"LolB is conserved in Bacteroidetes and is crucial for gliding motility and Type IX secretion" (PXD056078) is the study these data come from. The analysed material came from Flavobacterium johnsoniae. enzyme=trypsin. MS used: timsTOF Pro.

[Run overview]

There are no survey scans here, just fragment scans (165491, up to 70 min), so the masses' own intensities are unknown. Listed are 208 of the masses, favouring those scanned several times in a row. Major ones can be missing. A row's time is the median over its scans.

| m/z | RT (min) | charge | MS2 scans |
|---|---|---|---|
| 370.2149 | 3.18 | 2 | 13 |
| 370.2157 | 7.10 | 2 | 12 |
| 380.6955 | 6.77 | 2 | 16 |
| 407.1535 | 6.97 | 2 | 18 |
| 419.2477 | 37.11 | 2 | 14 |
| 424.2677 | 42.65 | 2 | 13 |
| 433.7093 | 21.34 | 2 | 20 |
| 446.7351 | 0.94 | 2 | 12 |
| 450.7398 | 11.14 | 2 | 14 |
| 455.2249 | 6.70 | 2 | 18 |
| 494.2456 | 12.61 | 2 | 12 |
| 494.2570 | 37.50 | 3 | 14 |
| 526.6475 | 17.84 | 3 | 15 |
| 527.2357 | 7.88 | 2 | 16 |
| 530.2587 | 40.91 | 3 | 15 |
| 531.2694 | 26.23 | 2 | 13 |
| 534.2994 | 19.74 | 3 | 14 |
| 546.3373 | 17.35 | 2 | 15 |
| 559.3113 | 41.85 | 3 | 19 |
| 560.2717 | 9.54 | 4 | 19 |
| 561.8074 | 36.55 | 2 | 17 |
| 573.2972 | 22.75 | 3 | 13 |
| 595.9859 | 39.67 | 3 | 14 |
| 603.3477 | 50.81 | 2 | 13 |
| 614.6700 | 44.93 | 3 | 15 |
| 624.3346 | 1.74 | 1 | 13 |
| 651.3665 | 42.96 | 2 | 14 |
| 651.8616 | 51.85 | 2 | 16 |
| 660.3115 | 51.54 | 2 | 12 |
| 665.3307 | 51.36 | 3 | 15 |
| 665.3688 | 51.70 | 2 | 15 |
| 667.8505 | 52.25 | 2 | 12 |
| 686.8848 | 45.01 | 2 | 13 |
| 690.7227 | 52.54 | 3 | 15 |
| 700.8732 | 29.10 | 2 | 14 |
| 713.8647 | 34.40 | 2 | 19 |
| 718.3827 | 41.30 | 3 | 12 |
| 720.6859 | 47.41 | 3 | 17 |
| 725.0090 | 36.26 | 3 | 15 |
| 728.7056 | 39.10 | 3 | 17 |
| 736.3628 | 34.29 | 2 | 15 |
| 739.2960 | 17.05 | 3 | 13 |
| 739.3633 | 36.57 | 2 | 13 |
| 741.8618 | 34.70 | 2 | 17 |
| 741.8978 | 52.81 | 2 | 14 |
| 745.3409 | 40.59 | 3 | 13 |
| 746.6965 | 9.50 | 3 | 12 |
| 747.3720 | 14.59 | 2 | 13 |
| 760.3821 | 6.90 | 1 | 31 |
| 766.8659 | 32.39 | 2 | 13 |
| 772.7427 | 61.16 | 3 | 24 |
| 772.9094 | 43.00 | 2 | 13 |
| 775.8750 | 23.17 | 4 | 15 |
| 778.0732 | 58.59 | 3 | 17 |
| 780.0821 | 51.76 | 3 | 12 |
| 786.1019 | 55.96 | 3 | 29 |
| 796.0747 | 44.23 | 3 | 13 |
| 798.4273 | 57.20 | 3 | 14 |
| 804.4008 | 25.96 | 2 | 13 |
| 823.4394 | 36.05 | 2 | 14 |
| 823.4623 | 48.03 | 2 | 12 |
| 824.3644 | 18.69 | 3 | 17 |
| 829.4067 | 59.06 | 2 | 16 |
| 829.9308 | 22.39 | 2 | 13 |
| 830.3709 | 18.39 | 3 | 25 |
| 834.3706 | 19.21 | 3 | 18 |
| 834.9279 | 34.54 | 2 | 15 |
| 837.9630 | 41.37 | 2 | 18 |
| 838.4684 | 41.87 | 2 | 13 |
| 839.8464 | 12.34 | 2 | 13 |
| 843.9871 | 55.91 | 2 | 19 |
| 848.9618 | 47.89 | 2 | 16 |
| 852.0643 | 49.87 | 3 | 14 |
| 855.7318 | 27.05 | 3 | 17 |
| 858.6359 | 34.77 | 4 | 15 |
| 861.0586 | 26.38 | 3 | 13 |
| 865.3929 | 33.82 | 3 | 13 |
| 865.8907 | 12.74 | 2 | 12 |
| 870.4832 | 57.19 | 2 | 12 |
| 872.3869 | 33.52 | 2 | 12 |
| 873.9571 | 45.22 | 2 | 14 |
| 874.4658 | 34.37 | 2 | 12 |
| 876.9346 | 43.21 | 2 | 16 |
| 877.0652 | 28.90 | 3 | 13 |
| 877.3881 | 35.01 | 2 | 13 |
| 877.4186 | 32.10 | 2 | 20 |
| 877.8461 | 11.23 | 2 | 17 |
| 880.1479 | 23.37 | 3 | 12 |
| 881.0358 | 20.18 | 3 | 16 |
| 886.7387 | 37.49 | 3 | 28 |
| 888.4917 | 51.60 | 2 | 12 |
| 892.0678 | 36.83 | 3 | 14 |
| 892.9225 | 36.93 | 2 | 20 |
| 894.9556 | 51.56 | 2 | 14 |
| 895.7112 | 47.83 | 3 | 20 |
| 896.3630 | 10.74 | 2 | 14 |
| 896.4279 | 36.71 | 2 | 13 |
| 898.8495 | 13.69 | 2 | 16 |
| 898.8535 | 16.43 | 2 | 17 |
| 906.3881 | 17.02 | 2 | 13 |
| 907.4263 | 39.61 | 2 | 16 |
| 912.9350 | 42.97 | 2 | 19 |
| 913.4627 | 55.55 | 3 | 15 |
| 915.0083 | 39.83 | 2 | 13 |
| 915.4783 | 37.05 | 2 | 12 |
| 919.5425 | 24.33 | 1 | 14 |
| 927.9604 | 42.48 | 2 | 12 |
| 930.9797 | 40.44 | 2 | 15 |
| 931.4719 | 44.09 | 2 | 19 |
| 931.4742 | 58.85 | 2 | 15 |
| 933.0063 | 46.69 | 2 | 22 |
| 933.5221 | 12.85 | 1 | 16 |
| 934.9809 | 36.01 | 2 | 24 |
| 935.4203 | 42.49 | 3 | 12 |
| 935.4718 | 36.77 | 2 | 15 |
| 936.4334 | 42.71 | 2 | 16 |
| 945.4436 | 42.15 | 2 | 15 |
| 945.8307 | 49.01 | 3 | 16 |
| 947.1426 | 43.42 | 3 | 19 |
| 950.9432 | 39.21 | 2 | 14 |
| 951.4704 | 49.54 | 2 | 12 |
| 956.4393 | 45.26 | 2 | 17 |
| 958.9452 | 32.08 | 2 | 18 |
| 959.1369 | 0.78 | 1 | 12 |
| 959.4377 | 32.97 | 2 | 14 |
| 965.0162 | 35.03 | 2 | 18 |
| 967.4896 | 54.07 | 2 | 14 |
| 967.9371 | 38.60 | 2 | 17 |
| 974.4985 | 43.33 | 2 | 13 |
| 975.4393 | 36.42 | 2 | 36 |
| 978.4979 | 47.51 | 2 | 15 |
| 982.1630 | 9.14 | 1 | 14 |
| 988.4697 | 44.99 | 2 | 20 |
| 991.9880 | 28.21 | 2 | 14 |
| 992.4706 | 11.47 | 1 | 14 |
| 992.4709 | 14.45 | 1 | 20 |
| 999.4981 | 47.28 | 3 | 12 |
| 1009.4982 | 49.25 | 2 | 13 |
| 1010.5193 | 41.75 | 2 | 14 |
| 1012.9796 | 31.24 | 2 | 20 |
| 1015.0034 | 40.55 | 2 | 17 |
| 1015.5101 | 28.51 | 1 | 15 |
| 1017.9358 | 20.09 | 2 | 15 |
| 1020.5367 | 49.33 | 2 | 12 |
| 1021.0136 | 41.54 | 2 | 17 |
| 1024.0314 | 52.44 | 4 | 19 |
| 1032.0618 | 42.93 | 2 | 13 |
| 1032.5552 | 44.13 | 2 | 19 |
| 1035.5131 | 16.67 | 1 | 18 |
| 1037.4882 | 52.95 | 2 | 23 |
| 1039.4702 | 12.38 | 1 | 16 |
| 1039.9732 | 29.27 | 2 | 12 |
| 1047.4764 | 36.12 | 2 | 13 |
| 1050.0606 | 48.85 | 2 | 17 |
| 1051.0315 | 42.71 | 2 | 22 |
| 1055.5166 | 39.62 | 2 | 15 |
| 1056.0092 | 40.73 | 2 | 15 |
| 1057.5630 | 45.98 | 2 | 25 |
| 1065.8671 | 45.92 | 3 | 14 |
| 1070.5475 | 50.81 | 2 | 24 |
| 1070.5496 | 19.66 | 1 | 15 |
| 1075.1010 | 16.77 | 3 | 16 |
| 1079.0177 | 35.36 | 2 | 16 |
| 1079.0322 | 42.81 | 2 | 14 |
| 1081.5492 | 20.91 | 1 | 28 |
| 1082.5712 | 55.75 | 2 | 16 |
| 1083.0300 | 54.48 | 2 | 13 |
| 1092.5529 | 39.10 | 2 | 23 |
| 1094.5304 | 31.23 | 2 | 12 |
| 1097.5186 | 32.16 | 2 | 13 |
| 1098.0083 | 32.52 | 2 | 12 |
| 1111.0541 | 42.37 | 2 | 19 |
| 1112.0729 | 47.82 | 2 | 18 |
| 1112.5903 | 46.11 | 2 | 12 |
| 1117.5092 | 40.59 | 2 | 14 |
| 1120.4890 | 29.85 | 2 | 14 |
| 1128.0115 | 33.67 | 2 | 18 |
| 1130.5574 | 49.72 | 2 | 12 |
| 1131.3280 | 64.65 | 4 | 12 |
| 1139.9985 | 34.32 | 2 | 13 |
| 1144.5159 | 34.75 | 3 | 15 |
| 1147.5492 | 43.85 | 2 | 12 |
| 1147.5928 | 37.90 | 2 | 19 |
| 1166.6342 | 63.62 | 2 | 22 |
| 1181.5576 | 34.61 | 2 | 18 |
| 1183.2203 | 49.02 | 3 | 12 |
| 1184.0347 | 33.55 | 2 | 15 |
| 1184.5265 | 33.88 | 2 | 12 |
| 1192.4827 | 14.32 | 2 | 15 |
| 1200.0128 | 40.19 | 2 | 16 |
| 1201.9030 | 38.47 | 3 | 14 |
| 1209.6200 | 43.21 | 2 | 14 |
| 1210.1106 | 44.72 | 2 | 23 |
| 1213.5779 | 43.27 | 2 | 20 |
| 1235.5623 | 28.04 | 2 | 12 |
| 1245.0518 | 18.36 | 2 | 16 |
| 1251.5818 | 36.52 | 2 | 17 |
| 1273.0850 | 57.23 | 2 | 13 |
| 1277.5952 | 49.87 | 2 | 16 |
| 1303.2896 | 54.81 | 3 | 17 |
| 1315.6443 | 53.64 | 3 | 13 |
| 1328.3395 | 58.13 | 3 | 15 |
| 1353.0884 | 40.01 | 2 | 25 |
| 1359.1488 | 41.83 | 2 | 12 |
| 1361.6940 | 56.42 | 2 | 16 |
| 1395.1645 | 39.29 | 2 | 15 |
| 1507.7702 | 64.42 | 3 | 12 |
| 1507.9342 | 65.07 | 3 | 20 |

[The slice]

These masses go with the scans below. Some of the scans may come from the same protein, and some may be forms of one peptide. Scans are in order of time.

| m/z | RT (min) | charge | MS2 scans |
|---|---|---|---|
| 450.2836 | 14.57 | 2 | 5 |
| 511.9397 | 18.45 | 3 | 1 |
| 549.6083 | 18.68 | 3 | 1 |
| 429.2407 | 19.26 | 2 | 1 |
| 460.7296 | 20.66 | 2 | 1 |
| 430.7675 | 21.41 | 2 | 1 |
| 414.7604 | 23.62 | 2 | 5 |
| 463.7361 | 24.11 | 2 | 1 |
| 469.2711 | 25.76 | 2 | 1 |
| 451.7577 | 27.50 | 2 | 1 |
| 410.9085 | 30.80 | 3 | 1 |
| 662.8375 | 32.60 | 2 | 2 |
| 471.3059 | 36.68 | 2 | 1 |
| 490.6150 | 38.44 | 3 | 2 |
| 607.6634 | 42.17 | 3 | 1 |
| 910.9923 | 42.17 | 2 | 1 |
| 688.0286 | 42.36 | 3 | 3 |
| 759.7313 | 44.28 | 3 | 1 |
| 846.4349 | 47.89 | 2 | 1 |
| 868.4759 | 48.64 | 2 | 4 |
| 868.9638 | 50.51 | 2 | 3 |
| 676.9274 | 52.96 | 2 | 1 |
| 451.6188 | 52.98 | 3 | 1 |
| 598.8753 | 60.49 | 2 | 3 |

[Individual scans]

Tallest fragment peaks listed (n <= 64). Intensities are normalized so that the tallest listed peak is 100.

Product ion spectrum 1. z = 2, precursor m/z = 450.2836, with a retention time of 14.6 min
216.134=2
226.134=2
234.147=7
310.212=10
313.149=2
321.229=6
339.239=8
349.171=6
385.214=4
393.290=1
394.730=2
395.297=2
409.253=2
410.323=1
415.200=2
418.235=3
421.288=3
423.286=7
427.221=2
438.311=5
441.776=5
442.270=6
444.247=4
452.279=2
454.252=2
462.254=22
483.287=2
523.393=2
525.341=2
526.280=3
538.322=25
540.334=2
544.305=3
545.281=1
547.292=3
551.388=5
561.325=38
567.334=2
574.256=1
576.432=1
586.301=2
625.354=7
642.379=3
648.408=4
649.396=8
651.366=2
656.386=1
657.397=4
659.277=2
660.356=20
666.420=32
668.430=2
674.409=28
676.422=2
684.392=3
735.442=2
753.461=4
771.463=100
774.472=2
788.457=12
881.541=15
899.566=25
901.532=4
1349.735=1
Fragment annotation: 234.147 (y2 +SK), 349.171 (y3 +D), 462.254 (y4 +L), 561.325 (y5 +V), 674.409 (y6 +I), 771.463 (y7 +P), 339.239 (b3 +KPI), 438.311 (b4 +V), 551.388 (b5 +L), 666.420 (b6 +D), 753.461 (b7 +S), 216.134 (y2-H2O), 444.247 (y4-H2O), 544.305 (y5-NH3), 656.386 (y6-H2O), 321.229 (b3-H2O), 421.288 (b4-NH3), 648.408 (b6-H2O), 649.396 (b6-NH3), 735.442 (b7-H2O), 441.776 (precursor-NH3^2+), 310.212 (int PIV), 538.322 (int PIVLD), 625.354 (int PIVLDS)
Ranked matches:
  KPIVLDSK, 0.99

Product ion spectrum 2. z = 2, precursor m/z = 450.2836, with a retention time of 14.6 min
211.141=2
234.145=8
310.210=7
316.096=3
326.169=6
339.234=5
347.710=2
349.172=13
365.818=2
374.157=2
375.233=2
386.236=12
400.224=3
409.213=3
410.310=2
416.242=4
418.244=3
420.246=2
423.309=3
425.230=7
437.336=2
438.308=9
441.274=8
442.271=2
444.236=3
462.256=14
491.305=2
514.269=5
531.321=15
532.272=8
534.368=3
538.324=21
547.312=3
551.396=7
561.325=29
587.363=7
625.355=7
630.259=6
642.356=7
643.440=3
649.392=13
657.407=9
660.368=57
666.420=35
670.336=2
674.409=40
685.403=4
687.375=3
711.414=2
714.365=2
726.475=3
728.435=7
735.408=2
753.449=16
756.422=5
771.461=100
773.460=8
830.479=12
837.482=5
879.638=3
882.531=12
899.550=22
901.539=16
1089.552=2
The same precursor as scan 1 and at about the same time. Recurring here: that scan's b6, b7, y2, y3, y4, y5, y6 and y7.
Fragment annotation: 234.145 (y2 +SK), 349.172 (y3 +D), 462.256 (y4 +L), 561.325 (y5 +V), 674.409 (y6 +I), 771.461 (y7 +P), 386.236 (y7^2+), 438.308 (b4), 551.396 (b5 +L), 666.420 (b6 +D), 753.449 (b7 +S), 534.368 (b5-NH3), 649.392 (b6-NH3), 410.310 (a4), 441.274 (precursor-H2O^2+), 310.210 (int PIV), 538.324 (int PIVLD), 625.355 (int PIVLDS)
Ranked matches:
  KPIVLDSK, 0.99

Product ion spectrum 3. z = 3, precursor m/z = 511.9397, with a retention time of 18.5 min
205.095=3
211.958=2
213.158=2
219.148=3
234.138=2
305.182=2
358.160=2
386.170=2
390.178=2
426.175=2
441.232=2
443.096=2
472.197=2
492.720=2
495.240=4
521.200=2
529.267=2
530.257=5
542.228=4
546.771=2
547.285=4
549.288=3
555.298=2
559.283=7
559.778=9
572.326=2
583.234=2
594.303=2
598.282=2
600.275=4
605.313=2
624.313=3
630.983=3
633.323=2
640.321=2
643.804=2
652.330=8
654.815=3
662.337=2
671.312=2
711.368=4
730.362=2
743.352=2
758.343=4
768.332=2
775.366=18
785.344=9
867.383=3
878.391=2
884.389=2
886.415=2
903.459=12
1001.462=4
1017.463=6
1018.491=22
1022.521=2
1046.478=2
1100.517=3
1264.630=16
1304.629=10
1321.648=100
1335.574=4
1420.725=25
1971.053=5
Fragment annotation: 305.182 (y3 +ASK), 547.285 (y5 +QN), 775.366 (y7 +NN), 903.459 (y8 +K), 1018.491 (y9 +D), 559.283 (y10^2+ +V), 1264.630 (y11 +F), 1321.648 (y12 +G), 1420.725 (y13 +V), 213.158 (b2 +IV), 529.267 (y5-H2O), 530.257 (y5-NH3), 758.343 (y7-NH3), 1001.462 (y9-NH3), 1100.517 (y10-NH3), 624.313 (y11-NH3^2+), 1304.629 (y12-NH3), 652.330 (y12-H2O^2+), 549.288 (b10-H2O^2+), 205.095 (int GF)
Ranked matches:
  IVGFVDKNNQNASK, 0.99

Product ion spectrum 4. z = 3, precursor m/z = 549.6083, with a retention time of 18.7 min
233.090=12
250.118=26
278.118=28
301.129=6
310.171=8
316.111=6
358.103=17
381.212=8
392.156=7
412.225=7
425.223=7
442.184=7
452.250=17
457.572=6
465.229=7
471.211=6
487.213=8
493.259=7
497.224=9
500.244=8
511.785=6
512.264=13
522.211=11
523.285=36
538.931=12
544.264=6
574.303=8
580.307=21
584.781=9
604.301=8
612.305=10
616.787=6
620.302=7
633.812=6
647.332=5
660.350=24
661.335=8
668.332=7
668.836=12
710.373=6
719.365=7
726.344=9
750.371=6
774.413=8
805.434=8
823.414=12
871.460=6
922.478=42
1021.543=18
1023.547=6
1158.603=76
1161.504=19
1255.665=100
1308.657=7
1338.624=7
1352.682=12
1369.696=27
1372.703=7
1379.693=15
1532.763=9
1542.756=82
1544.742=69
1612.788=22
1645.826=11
Fragment annotation: 310.171 (y2 +YK), 381.212 (y3 +A), 452.250 (y4 +A), 523.285 (y5 +A), 660.350 (y6 +H), 823.414 (y7 +Y), 922.478 (y8 +V), 1021.543 (y9 +V), 1158.603 (y10 +H), 1255.665 (y11 +P), 1369.696 (y12 +N), 1532.763 (y13 +Y), 278.118 (b2 +NY), 392.156 (b3 +N), 633.812 (b11^2+), 1352.682 (y12-NH3), 250.118 (a2), 301.129 (int YH)
Ranked matches:
  NYNPHVVYHAAAYK, 0.99

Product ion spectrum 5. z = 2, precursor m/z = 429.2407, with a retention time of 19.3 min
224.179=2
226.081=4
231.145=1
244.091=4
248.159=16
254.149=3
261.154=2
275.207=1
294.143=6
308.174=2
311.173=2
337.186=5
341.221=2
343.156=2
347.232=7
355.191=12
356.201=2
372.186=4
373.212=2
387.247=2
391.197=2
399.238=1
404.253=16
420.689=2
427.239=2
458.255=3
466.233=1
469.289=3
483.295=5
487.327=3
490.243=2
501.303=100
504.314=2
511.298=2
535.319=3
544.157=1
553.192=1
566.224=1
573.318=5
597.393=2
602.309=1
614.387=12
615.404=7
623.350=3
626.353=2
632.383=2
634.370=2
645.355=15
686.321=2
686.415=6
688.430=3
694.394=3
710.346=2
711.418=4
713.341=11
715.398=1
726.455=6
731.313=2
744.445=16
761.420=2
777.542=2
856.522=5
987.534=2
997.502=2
Fragment annotation: 248.159 (y2 +TK), 347.232 (y3 +V), 404.253 (y4 +G), 501.303 (y5 +P), 614.387 (y6 +I), 244.091 (b2 +EN), 483.295 (y5-H2O), 356.201 (y7-NH3^2+), 226.081 (b2-H2O), 254.149 (int PGV)
Ranked matches:
  ENIPGVTK, 0.99

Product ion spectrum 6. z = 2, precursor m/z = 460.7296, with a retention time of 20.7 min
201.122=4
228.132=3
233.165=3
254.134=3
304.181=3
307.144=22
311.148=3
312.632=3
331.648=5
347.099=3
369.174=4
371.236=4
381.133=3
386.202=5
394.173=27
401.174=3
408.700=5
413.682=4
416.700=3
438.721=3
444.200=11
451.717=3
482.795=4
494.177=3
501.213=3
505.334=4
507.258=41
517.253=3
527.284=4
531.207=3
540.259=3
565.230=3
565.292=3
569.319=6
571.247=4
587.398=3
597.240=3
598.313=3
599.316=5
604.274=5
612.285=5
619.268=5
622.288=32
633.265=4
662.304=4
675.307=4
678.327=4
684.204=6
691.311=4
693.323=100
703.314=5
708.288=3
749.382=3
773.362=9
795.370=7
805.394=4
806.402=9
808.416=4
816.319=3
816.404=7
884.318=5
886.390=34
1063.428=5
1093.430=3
Fragment annotation: 307.144 (y2 +C(+57.02)K), 394.173 (y3 +S), 507.258 (y4 +L), 254.134 (y4^2+), 622.288 (y5 +D), 693.323 (y6 +A), 806.402 (y7 +L), 228.132 (b2 +NL), 527.284 (b5 +ADL), 604.274 (y5-H2O), 675.307 (y6-H2O), 451.717 (precursor-H2O^2+), 201.122 (int LS)
Ranked matches:
  NLADLSC(+57.02)K, 0.99

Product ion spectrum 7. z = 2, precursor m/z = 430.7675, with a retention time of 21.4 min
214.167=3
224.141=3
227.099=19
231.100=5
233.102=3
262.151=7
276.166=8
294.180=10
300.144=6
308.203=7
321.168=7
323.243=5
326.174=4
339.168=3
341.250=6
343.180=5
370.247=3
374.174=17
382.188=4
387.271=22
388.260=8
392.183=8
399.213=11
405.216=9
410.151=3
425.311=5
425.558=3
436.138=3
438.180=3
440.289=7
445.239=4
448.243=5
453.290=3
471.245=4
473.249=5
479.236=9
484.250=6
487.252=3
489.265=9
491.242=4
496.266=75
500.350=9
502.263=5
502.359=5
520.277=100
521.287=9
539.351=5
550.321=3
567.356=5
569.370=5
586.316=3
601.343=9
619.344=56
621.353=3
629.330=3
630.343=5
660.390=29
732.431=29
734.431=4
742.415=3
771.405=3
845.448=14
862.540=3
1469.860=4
Fragment annotation: 294.180 (y2 +FK), 520.277 (y4 +PE), 619.344 (y5 +V), 732.431 (y6 +I), 341.250 (b3 +KIV), 567.356 (b5 +PE), 405.216 (y3-H2O), 502.263 (y4-H2O), 601.343 (y5-H2O), 323.243 (b3-H2O), 550.321 (b5-NH3), 539.351 (a5), 374.174 (int PEF)
Ranked matches:
  KIVPEFK, 0.95

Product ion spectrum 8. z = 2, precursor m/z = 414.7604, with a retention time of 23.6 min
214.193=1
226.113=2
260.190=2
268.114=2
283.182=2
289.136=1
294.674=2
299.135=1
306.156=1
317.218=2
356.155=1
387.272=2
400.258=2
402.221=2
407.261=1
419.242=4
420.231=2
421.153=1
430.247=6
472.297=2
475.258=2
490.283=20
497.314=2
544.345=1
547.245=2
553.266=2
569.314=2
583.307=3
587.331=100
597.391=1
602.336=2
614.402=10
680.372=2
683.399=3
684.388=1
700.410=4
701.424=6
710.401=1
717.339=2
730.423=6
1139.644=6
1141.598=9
Fragment annotation: 306.156 (y2 +MR), 419.242 (y3 +L), 490.283 (y4 +A), 587.331 (y5 +P), 700.410 (y6 +L), 289.136 (y2-NH3), 402.221 (y3-NH3), 683.399 (y6-NH3), 214.193 (a2)
Ranked matches:
  KLPALMR, 0.99

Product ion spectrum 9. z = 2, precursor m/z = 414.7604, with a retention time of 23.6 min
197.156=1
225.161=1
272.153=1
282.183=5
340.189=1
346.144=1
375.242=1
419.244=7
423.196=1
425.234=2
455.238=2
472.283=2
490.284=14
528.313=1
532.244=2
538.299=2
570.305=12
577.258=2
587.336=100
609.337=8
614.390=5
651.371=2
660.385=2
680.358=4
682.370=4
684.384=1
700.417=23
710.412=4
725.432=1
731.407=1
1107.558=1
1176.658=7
The same precursor as scan 8 and at about the same time. Recurring here: scan 8's y3, y4, y5 and y6.
Fragment annotation: 419.244 (y3 +LMR), 490.284 (y4 +A), 587.336 (y5 +P), 700.417 (y6 +L), 570.305 (y5-NH3), 225.161 (b2-NH3), 282.183 (int LPA)
Ranked matches:
  KLPALMR, 0.99

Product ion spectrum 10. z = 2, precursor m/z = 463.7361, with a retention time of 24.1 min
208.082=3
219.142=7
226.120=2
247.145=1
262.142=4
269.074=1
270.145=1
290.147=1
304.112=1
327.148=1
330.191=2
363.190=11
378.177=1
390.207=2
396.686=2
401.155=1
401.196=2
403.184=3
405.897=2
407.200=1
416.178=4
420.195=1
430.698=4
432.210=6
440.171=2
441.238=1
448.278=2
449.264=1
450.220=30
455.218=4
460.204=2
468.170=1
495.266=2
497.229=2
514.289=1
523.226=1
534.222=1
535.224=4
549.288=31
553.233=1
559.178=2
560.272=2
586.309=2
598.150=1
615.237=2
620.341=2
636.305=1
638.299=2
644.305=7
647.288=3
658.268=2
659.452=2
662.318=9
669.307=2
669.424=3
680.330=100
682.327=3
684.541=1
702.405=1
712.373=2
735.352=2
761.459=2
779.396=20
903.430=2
Fragment annotation: 262.142 (y2 +DK), 363.190 (y3 +T), 450.220 (y4 +S), 549.288 (y5 +V), 680.330 (y6 +M), 779.396 (y7 +V), 390.207 (y7^2+), 247.145 (b2 +FV), 432.210 (y4-H2O), 662.318 (y6-H2O), 455.218 (precursor-NH3^2+), 403.184 (int VSTD)
Ranked matches:
  FVMVSTDK, 0.99

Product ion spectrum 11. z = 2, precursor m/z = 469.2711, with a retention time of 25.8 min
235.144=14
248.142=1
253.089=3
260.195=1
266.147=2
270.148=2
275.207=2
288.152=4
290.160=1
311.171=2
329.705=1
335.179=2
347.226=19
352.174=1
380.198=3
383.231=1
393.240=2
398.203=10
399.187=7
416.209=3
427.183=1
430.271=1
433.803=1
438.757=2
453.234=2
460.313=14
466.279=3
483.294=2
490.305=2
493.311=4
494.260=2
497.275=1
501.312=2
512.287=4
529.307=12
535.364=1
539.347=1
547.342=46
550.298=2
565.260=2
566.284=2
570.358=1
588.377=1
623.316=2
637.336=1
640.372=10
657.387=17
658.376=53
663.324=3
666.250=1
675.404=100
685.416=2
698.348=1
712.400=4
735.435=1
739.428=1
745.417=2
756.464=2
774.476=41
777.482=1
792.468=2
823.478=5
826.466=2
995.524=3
Fragment annotation: 260.195 (y2 +LK), 347.226 (y3 +S), 460.313 (y4 +L), 547.342 (y5 +S), 675.404 (y6 +Q), 774.476 (y7 +V), 657.387 (y6-H2O), 658.376 (y6-NH3), 756.464 (y7-H2O), 235.144 (a2), 288.152 (int SLS)
Ranked matches:
  YVQSLSLK, 0.99

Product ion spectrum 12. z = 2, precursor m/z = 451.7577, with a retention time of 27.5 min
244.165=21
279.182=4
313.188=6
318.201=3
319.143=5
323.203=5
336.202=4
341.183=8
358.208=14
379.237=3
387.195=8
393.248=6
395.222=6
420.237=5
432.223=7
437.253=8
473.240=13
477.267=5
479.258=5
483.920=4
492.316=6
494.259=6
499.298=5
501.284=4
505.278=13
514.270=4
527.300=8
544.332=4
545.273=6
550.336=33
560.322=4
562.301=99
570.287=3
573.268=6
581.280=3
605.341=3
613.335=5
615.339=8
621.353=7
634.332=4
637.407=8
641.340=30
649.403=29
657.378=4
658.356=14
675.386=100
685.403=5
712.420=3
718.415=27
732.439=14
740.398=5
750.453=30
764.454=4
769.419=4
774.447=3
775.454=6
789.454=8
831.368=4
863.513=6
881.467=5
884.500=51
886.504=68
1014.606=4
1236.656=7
Fragment annotation: 244.165 (y2 +PK), 358.208 (y3 +N), 505.278 (y4 +F), 562.301 (y5 +G), 675.386 (y6 +L), 774.447 (y7 +V), 341.183 (y3-NH3), 545.273 (y5-NH3), 658.356 (y6-NH3), 323.203 (b3-H2O), 527.300 (b5-H2O), 641.340 (b6-H2O), 319.143 (int GFN), 432.223 (int LGFN)
Ranked matches:
  QVLGFNPK, 0.99
Apparently also in the isolation window: VLQKPAPEVFVK [z=3] - 393.248 (y3), 492.316 (y4), 637.407 (b6), 718.415 (y6), 789.454 (y7), 886.504 (y8)

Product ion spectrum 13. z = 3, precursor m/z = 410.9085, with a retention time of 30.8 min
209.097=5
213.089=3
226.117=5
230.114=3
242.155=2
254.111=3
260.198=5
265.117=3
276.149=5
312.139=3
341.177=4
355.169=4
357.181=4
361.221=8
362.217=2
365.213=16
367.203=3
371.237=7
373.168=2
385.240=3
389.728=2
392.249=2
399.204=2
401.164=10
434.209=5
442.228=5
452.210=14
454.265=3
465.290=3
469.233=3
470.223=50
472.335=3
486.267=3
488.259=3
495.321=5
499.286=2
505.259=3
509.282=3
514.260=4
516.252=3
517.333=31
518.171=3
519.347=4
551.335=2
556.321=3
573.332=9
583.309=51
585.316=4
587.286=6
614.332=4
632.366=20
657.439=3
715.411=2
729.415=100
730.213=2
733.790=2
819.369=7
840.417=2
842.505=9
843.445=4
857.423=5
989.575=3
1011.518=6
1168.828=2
Fragment annotation: 260.198 (y2 +IK), 517.333 (y4 +KE), 632.366 (y5 +D), 729.415 (y6 +P), 365.213 (y6^2+), 842.505 (y7 +I), 989.575 (y8 +F), 242.155 (b3 +LAG), 486.267 (b9^2+), 583.309 (int PDKEI)
Ranked matches:
  LAGFIPDKEIK, 0.99

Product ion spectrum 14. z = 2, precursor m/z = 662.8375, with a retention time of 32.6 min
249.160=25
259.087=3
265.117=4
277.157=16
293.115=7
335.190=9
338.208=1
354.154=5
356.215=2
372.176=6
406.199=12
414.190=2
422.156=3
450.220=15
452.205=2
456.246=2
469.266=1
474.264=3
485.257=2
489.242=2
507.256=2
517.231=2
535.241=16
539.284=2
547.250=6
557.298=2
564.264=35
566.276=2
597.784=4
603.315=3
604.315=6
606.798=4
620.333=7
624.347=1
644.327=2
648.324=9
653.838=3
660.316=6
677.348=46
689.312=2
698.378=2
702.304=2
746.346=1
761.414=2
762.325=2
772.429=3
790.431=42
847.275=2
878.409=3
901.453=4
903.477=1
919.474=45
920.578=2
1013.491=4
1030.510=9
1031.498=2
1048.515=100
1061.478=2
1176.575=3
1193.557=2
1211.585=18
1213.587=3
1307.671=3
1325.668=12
Fragment annotation: 335.190 (y3 +TSK), 450.220 (y4 +D), 564.264 (y5 +N), 677.348 (y6 +L), 790.431 (y7 +L), 919.474 (y8 +E), 1048.515 (y9 +E), 1211.585 (y10 +Y), 277.157 (b2 +LY), 406.199 (b3 +E), 535.241 (b4 +E), 648.324 (b5 +L), 761.414 (b6 +L), 660.316 (y6-NH3), 772.429 (y7-H2O), 901.453 (y8-H2O), 1030.510 (y9-H2O), 1031.498 (y9-NH3), 1193.557 (y10-H2O), 597.784 (y10-NH3^2+), 517.231 (b4-H2O), 249.160 (a2), 620.333 (a5), 653.838 (precursor-H2O^2+), 265.117 (int YE-CO), 293.115 (int YE), 372.176 (int EEL), 422.156 (int YEE), 456.246 (int LLND)
Ranked matches:
  LYEELLNDTSK, 0.99

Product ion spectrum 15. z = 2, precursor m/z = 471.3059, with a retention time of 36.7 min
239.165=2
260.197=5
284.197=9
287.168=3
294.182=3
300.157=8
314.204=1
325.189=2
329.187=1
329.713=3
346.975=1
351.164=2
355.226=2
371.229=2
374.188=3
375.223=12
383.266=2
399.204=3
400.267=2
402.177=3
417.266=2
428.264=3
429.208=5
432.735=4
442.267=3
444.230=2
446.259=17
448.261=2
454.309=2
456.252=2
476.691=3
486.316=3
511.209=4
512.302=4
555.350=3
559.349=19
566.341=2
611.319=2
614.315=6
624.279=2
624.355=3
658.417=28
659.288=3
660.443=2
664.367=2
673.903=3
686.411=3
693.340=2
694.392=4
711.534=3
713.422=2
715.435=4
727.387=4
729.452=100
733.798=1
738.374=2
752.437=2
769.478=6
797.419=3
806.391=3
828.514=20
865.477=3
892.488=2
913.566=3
Fragment annotation: 260.197 (y2 +IK), 375.223 (y3 +D), 446.259 (y4 +A), 559.349 (y5 +I), 658.417 (y6 +V), 329.713 (y6^2+), 729.452 (y7 +A), 828.514 (y8 +V), 284.197 (b3 +IVA), 383.266 (b4 +V), 300.157 (int IAD)
Ranked matches:
  IVAVIADIK, 0.99

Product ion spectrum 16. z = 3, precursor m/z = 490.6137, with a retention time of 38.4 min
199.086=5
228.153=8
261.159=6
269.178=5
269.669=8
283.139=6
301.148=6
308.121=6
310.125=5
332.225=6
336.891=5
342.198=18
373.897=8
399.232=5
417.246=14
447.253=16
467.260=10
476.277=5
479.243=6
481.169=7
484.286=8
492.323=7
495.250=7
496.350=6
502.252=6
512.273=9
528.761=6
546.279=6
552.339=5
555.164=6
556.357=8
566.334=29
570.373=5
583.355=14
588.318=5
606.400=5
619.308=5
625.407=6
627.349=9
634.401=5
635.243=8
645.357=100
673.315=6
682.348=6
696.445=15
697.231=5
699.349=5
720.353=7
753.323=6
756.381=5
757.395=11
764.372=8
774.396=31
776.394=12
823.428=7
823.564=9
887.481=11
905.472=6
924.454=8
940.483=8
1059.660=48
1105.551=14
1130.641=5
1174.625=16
Fragment annotation: 417.246 (y3 +LER), 645.357 (y5 +DL), 774.396 (y6 +E), 887.481 (y7 +I), 228.153 (b4^2+), 583.355 (b5 +Q), 696.445 (b6 +I), 399.232 (y3-H2O), 627.349 (y5-H2O), 756.381 (y6-H2O), 566.334 (b5-NH3), 484.286 (int KNIQ)
Ranked matches:
  VKNIQIEDLLER, 0.90

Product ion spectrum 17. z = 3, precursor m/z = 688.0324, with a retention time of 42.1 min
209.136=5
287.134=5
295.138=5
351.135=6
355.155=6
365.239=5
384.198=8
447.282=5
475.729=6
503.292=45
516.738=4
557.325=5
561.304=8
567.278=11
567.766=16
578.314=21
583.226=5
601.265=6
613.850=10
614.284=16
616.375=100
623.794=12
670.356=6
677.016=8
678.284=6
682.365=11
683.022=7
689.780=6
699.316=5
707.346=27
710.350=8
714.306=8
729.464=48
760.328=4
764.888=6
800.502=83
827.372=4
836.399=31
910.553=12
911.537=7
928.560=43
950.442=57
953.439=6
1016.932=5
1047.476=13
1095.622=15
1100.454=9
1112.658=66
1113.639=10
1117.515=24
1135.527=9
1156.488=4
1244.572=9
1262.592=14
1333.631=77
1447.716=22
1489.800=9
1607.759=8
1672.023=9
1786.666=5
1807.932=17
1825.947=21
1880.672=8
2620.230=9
Fragment annotation: 503.292 (y4), 616.375 (y5 +L), 729.464 (y6 +I), 365.239 (y6^2+), 800.502 (y7 +A), 928.560 (y8 +Q), 1112.658 (y10 +PS), 613.850 (y11^2+ +N), 1825.947 (y16), 578.314 (b5), 707.346 (b6 +E), 836.399 (b7 +E), 950.442 (b8 +N), 475.729 (b8^2+), 1047.476 (b9 +P), 567.766 (b10^2+ +S), 1262.592 (b11 +Q), 1333.631 (b12 +A), 910.553 (y8-H2O), 911.537 (y8-NH3), 1095.622 (y10-NH3), 1807.932 (y16-H2O), 1117.515 (b10-NH3), 1244.572 (b11-H2O), 209.136 (a2), 682.365 (precursor-NH3^3+), 287.134 (int SQA)
Ranked matches:
  HVPLMEENPSQAILTNIR, 0.99

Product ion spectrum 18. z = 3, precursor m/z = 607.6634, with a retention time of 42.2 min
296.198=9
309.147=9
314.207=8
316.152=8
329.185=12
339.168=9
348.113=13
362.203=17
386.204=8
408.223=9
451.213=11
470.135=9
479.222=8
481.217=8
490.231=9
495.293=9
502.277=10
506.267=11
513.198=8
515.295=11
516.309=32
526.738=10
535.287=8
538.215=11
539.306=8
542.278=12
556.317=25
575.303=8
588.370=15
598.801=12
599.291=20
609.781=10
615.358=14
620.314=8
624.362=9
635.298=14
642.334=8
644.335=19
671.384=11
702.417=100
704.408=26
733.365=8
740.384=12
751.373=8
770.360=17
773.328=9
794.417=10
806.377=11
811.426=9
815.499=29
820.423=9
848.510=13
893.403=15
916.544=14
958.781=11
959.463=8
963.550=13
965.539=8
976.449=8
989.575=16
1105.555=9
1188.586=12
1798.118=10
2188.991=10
Fragment annotation: 516.309 (y5), 702.417 (y7 +SV), 815.499 (y8 +I), 314.207 (b3 +TVI), 296.198 (b3-H2O), 1188.586 (b12-H2O), 386.204 (int NAIS)
Ranked matches:
  TVIYGTDANAISVANALK, 0.60
  other, 0.40

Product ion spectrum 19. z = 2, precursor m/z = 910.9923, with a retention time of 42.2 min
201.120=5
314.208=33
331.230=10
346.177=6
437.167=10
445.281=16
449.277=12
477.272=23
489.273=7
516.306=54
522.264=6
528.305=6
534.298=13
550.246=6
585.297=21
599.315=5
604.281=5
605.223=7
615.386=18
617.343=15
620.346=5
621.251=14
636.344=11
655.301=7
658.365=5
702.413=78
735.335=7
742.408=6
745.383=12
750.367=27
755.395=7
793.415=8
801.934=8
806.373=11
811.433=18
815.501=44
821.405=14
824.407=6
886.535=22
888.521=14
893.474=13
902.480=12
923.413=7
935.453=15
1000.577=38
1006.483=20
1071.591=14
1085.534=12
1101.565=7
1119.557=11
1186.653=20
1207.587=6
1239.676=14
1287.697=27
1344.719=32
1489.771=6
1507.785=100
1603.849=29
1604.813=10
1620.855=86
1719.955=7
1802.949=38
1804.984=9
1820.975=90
Fragment annotation: 331.230 (y3 +ALK), 445.281 (y4 +N), 516.306 (y5 +A), 615.386 (y6 +V), 702.413 (y7 +S), 815.501 (y8 +I), 886.535 (y9 +A), 1000.577 (y10 +N), 1186.653 (y12 +DA), 1287.697 (y13 +T), 1344.719 (y14 +G), 1507.785 (y15 +Y), 1620.855 (y16 +I), 1719.955 (y17 +V), 201.120 (b2 +TV), 314.208 (b3 +I), 477.272 (b4 +Y), 534.298 (b5 +G), 750.367 (b7 +TD), 821.405 (b8 +A), 935.453 (b9 +N), 1006.483 (b10 +A), 1119.557 (b11 +I), 1489.771 (y15-H2O), 745.383 (y15-H2O^2+), 1603.849 (y16-NH3), 801.934 (y16-H2O^2+), 1101.565 (b11-H2O), 449.277 (a4), 793.415 (a8), 902.480 (precursor-NH3^2+), 1820.975 (precursor), 437.167 (int YGTD)
Ranked matches:
  TVIYGTDANAISVANALK, 0.99

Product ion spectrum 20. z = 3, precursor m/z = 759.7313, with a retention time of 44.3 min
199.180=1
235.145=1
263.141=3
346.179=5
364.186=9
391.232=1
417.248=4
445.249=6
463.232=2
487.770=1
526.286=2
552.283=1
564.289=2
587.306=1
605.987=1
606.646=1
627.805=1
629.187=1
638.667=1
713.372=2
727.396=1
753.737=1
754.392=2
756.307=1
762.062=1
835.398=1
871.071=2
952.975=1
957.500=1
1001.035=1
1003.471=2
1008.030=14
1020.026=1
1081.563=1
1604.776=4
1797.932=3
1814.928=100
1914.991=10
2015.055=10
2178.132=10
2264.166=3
Fragment annotation: 487.770 (y8^2+), 552.283 (y9^2+ +E), 1604.776 (y13), 1814.928 (y15 +PL), 957.500 (y16^2+ +V), 638.667 (y16^3+), 2015.055 (y17 +T), 1008.030 (y17^2+), 2178.132 (y18 +Y), 263.141 (b2 +VY), 364.186 (b3 +T), 587.306 (y5-NH3), 1797.932 (y15-NH3), 346.179 (b3-H2O), 445.249 (b4-H2O), 235.145 (a2), 753.737 (precursor-H2O^3+), 526.286 (int PLISD)
Ranked matches:
  VYTVPLISDWENQKEISQK, 0.90

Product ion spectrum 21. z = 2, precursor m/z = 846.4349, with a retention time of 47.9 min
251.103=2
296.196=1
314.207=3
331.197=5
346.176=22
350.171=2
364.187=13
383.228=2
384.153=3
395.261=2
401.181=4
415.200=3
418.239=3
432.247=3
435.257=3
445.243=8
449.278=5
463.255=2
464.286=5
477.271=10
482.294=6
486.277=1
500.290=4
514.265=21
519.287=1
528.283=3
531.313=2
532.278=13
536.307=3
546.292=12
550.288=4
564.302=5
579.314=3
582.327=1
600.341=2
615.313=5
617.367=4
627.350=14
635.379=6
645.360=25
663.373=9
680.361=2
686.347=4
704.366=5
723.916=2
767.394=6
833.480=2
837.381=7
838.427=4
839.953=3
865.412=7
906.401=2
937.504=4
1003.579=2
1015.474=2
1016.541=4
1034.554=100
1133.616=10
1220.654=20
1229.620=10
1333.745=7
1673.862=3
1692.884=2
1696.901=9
Fragment annotation: 906.401 (y7), 1229.620 (y10 +PLI), 615.313 (y10^2+), 364.187 (b3 +VYT), 463.255 (b4 +V), 346.176 (b3-H2O), 445.243 (b4-H2O)
Ranked matches:
  VYTVPLISDWENQK, 0.60
  other, 0.40

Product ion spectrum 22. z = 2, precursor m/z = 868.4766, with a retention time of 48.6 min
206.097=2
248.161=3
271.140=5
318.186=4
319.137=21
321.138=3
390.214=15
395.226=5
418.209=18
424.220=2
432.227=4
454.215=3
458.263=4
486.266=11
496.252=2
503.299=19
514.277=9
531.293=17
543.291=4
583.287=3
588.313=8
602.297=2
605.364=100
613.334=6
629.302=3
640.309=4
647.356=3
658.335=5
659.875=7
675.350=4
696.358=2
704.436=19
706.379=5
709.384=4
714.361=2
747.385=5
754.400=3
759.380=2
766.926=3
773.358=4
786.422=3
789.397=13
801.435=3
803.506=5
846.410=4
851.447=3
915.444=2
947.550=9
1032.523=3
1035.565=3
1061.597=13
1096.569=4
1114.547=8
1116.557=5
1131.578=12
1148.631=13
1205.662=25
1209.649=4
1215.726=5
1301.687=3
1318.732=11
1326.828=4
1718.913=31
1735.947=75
Fragment annotation: 248.161 (y2 +TK), 395.226 (y3 +F), 605.364 (y5 +PL), 704.436 (y6 +V), 803.506 (y7 +V), 947.550 (y9 +GS), 1061.597 (y10 +N), 1148.631 (y11 +S), 1205.662 (y12 +G), 1318.732 (y13 +L), 659.875 (y13^2+), 319.137 (b3 +FGN), 418.209 (b4 +V), 531.293 (b5 +L), 588.313 (b6 +G), 675.350 (b7 +S), 789.397 (b8 +N), 846.410 (b9 +G), 1032.523 (b11 +SV), 1131.578 (b12 +V), 1301.687 (y13-NH3), 786.422 (y16-NH3^2+), 915.444 (b10-H2O), 1114.547 (b12-NH3), 390.214 (a4), 503.299 (a5), 647.356 (a7), 1735.947 (precursor), 271.140 (int GNV)
Ranked matches:
  FGNVLGSNGSVVPLFTK, 0.99

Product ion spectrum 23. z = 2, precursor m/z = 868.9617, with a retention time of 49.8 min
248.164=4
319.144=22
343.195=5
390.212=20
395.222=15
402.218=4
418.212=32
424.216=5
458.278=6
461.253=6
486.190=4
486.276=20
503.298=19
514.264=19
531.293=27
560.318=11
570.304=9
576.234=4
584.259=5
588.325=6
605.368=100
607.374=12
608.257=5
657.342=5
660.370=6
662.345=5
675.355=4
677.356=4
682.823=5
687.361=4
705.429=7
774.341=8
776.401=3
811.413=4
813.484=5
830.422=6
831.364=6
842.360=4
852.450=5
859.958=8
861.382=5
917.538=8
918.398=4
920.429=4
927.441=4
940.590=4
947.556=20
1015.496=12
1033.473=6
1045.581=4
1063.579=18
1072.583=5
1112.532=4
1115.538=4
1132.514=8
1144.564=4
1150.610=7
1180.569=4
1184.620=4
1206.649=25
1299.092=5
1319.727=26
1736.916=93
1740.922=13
Relative to scan 22, this peptide measures about 0.97 Da heavier. Shared peaks include scan 22's b4, b5, b6, b7, y2, y3, y5 and y9. Moved by the same mass, divided by the ion's charge: that scan's y12 to 1206.649, y13 to 1319.727, y13^2+ to 660.370.
Fragment annotation: 248.164 (y2 +TK), 395.222 (y3 +F), 605.368 (y5 +PL), 947.556 (y9), 1206.649 (y12 +GSN(+0.98)), 1319.727 (y13 +L), 660.370 (y13^2+), 319.144 (b3 +FGN), 418.212 (b4 +V), 531.293 (b5 +L), 588.325 (b6 +G), 675.355 (b7 +S), 1045.581 (y10-NH3), 514.264 (b5-NH3), 570.304 (b6-H2O), 657.342 (b7-H2O), 1015.496 (b11-H2O), 1115.538 (b12-NH3), 859.958 (precursor-H2O^2+)
Ranked matches:
  FGNVLGSN(+0.98)GSVVPLFTK, 0.98

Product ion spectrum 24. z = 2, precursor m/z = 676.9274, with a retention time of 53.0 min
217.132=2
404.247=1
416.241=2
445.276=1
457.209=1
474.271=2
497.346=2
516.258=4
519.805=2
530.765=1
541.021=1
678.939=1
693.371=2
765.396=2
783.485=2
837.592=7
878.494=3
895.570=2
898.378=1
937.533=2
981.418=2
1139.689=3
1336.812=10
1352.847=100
Fragment annotation: 837.592 (y7), 516.258 (b4), 497.346 (y4-NH3), 1352.847 (precursor)
Ranked matches:
  RMLDLPILILR, 0.60
  other, 0.40

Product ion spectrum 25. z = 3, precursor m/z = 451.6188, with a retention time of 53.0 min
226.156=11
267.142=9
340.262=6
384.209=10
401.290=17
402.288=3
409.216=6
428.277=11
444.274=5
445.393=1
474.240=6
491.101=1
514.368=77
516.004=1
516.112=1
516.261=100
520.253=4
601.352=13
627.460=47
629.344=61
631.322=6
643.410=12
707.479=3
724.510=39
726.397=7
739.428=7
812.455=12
Fragment annotation: 401.290 (y3 +ILR), 514.368 (y4 +L), 627.460 (y5 +I), 724.510 (y6 +P), 516.261 (b4), 629.344 (b5 +L), 726.397 (b6 +P), 707.479 (y6-NH3), 384.209 (b3-NH3), 601.352 (a5), 340.262 (int ILI)
Ranked matches:
  RMLDLPILILR, 0.99

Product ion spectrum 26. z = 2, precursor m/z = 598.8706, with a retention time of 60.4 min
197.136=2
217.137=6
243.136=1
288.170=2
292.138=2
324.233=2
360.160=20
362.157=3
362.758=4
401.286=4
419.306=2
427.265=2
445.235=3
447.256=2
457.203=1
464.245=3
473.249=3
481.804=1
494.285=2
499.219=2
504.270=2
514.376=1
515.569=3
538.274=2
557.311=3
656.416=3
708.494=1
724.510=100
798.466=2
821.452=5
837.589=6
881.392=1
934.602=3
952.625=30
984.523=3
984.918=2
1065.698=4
Against scan 25, the neutral mass is about 156.11 Da lighter. The peaks in common include that scan's y3, y4 and y6. Moved by the same mass: that scan's b4 to 360.160 (b3 here).
Fragment annotation: 401.286 (y3 +ILR), 514.376 (y4 +L), 724.510 (y6 +PI), 362.758 (y6^2+), 837.589 (y7 +L), 419.306 (y7^2+), 952.625 (y8 +D), 1065.698 (y9 +L), 360.160 (b3 +MLD), 473.249 (b4 +L), 934.602 (y8-H2O), 217.137 (a2)
Ranked matches:
  MLDLPILILR, 0.90

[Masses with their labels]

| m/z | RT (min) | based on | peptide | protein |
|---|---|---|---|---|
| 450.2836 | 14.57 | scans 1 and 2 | KPIVLDSK | Polysaccharide biosynthesis protein CapD (A5FN62) |
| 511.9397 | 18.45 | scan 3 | IVGFVDKNNQNASK | Polysaccharide biosynthesis protein CapD (A5FN62) |
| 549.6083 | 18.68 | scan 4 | NYNPHVVYHAAAYK | Polysaccharide biosynthesis protein CapD (A5FN62) |
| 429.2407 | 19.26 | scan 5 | ENIPGVTK | Polysaccharide biosynthesis protein CapD (A5FN62) |
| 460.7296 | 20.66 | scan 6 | NLADLSC(+57.02)K | Polysaccharide biosynthesis protein CapD (A5FN62) |
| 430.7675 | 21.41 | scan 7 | KIVPEFK | Polysaccharide biosynthesis protein CapD (A5FN62) |
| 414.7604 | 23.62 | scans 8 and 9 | KLPALMR | Polysaccharide biosynthesis protein CapD (A5FN62) |
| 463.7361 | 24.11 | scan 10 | FVMVSTDK | Polysaccharide biosynthesis protein CapD (A5FN62) |
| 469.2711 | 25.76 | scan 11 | YVQSLSLK | Polysaccharide biosynthesis protein CapD (A5FN62) |
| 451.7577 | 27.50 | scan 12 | QVLGFNPK | Polysaccharide biosynthesis protein CapD (A5FN62) |
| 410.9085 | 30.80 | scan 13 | LAGFIPDKEIK | Polysaccharide biosynthesis protein CapD (A5FN62) |
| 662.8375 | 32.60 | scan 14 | LYEELLNDTSK | Polysaccharide biosynthesis protein CapD (A5FN62) |
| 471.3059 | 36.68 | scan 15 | IVAVIADIK | Polysaccharide biosynthesis protein CapD (A5FN62) |
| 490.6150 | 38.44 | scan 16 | VKNIQIEDLLER | Polysaccharide biosynthesis protein CapD (A5FN62) |
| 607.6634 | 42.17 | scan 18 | TVIYGTDANAISVANALK (uncertain) | Polysaccharide biosynthesis protein CapD (A5FN62), if the peptide is right |
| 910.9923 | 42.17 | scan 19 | TVIYGTDANAISVANALK | Polysaccharide biosynthesis protein CapD (A5FN62) |
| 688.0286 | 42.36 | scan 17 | HVPLMEENPSQAILTNIR | Polysaccharide biosynthesis protein CapD (A5FN62) |
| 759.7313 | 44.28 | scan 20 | VYTVPLISDWENQKEISQK | Polysaccharide biosynthesis protein CapD (A5FN62) |
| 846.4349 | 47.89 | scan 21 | VYTVPLISDWENQK (uncertain) | Polysaccharide biosynthesis protein CapD (A5FN62), if the peptide is right |
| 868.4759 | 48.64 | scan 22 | FGNVLGSNGSVVPLFTK | Polysaccharide biosynthesis protein CapD (A5FN62) |
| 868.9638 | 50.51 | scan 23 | FGNVLGSN(+0.98)GSVVPLFTK | Polysaccharide biosynthesis protein CapD (A5FN62) |
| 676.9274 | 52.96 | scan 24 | RMLDLPILILR (uncertain) | Polysaccharide biosynthesis protein CapD (A5FN62), if the peptide is right |
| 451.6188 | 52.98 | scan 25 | RMLDLPILILR | Polysaccharide biosynthesis protein CapD (A5FN62) |
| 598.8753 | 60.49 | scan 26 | MLDLPILILR | Polysaccharide biosynthesis protein CapD (A5FN62) |

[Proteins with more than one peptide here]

- Scans 1, 2, 3, 4, 5, 6, 7, 8, 9, 10, 11, 12, 13, 14, 15, 16, 17, 19, 20, 22, 23, 25 and 26: 20 peptides of Polysaccharide biosynthesis protein CapD (Fjoh_0328, A5FN62). These scans cover residues 132-149, 158-182, 184-190, 223-261, 288-295, 323-331, 342-373, 377-384, 390-397, 415-422, 426-433, 439-455, 517-527, 539-549 and 596-602 of its 613 residues. Scans 18, 21 and 24 may belong here too.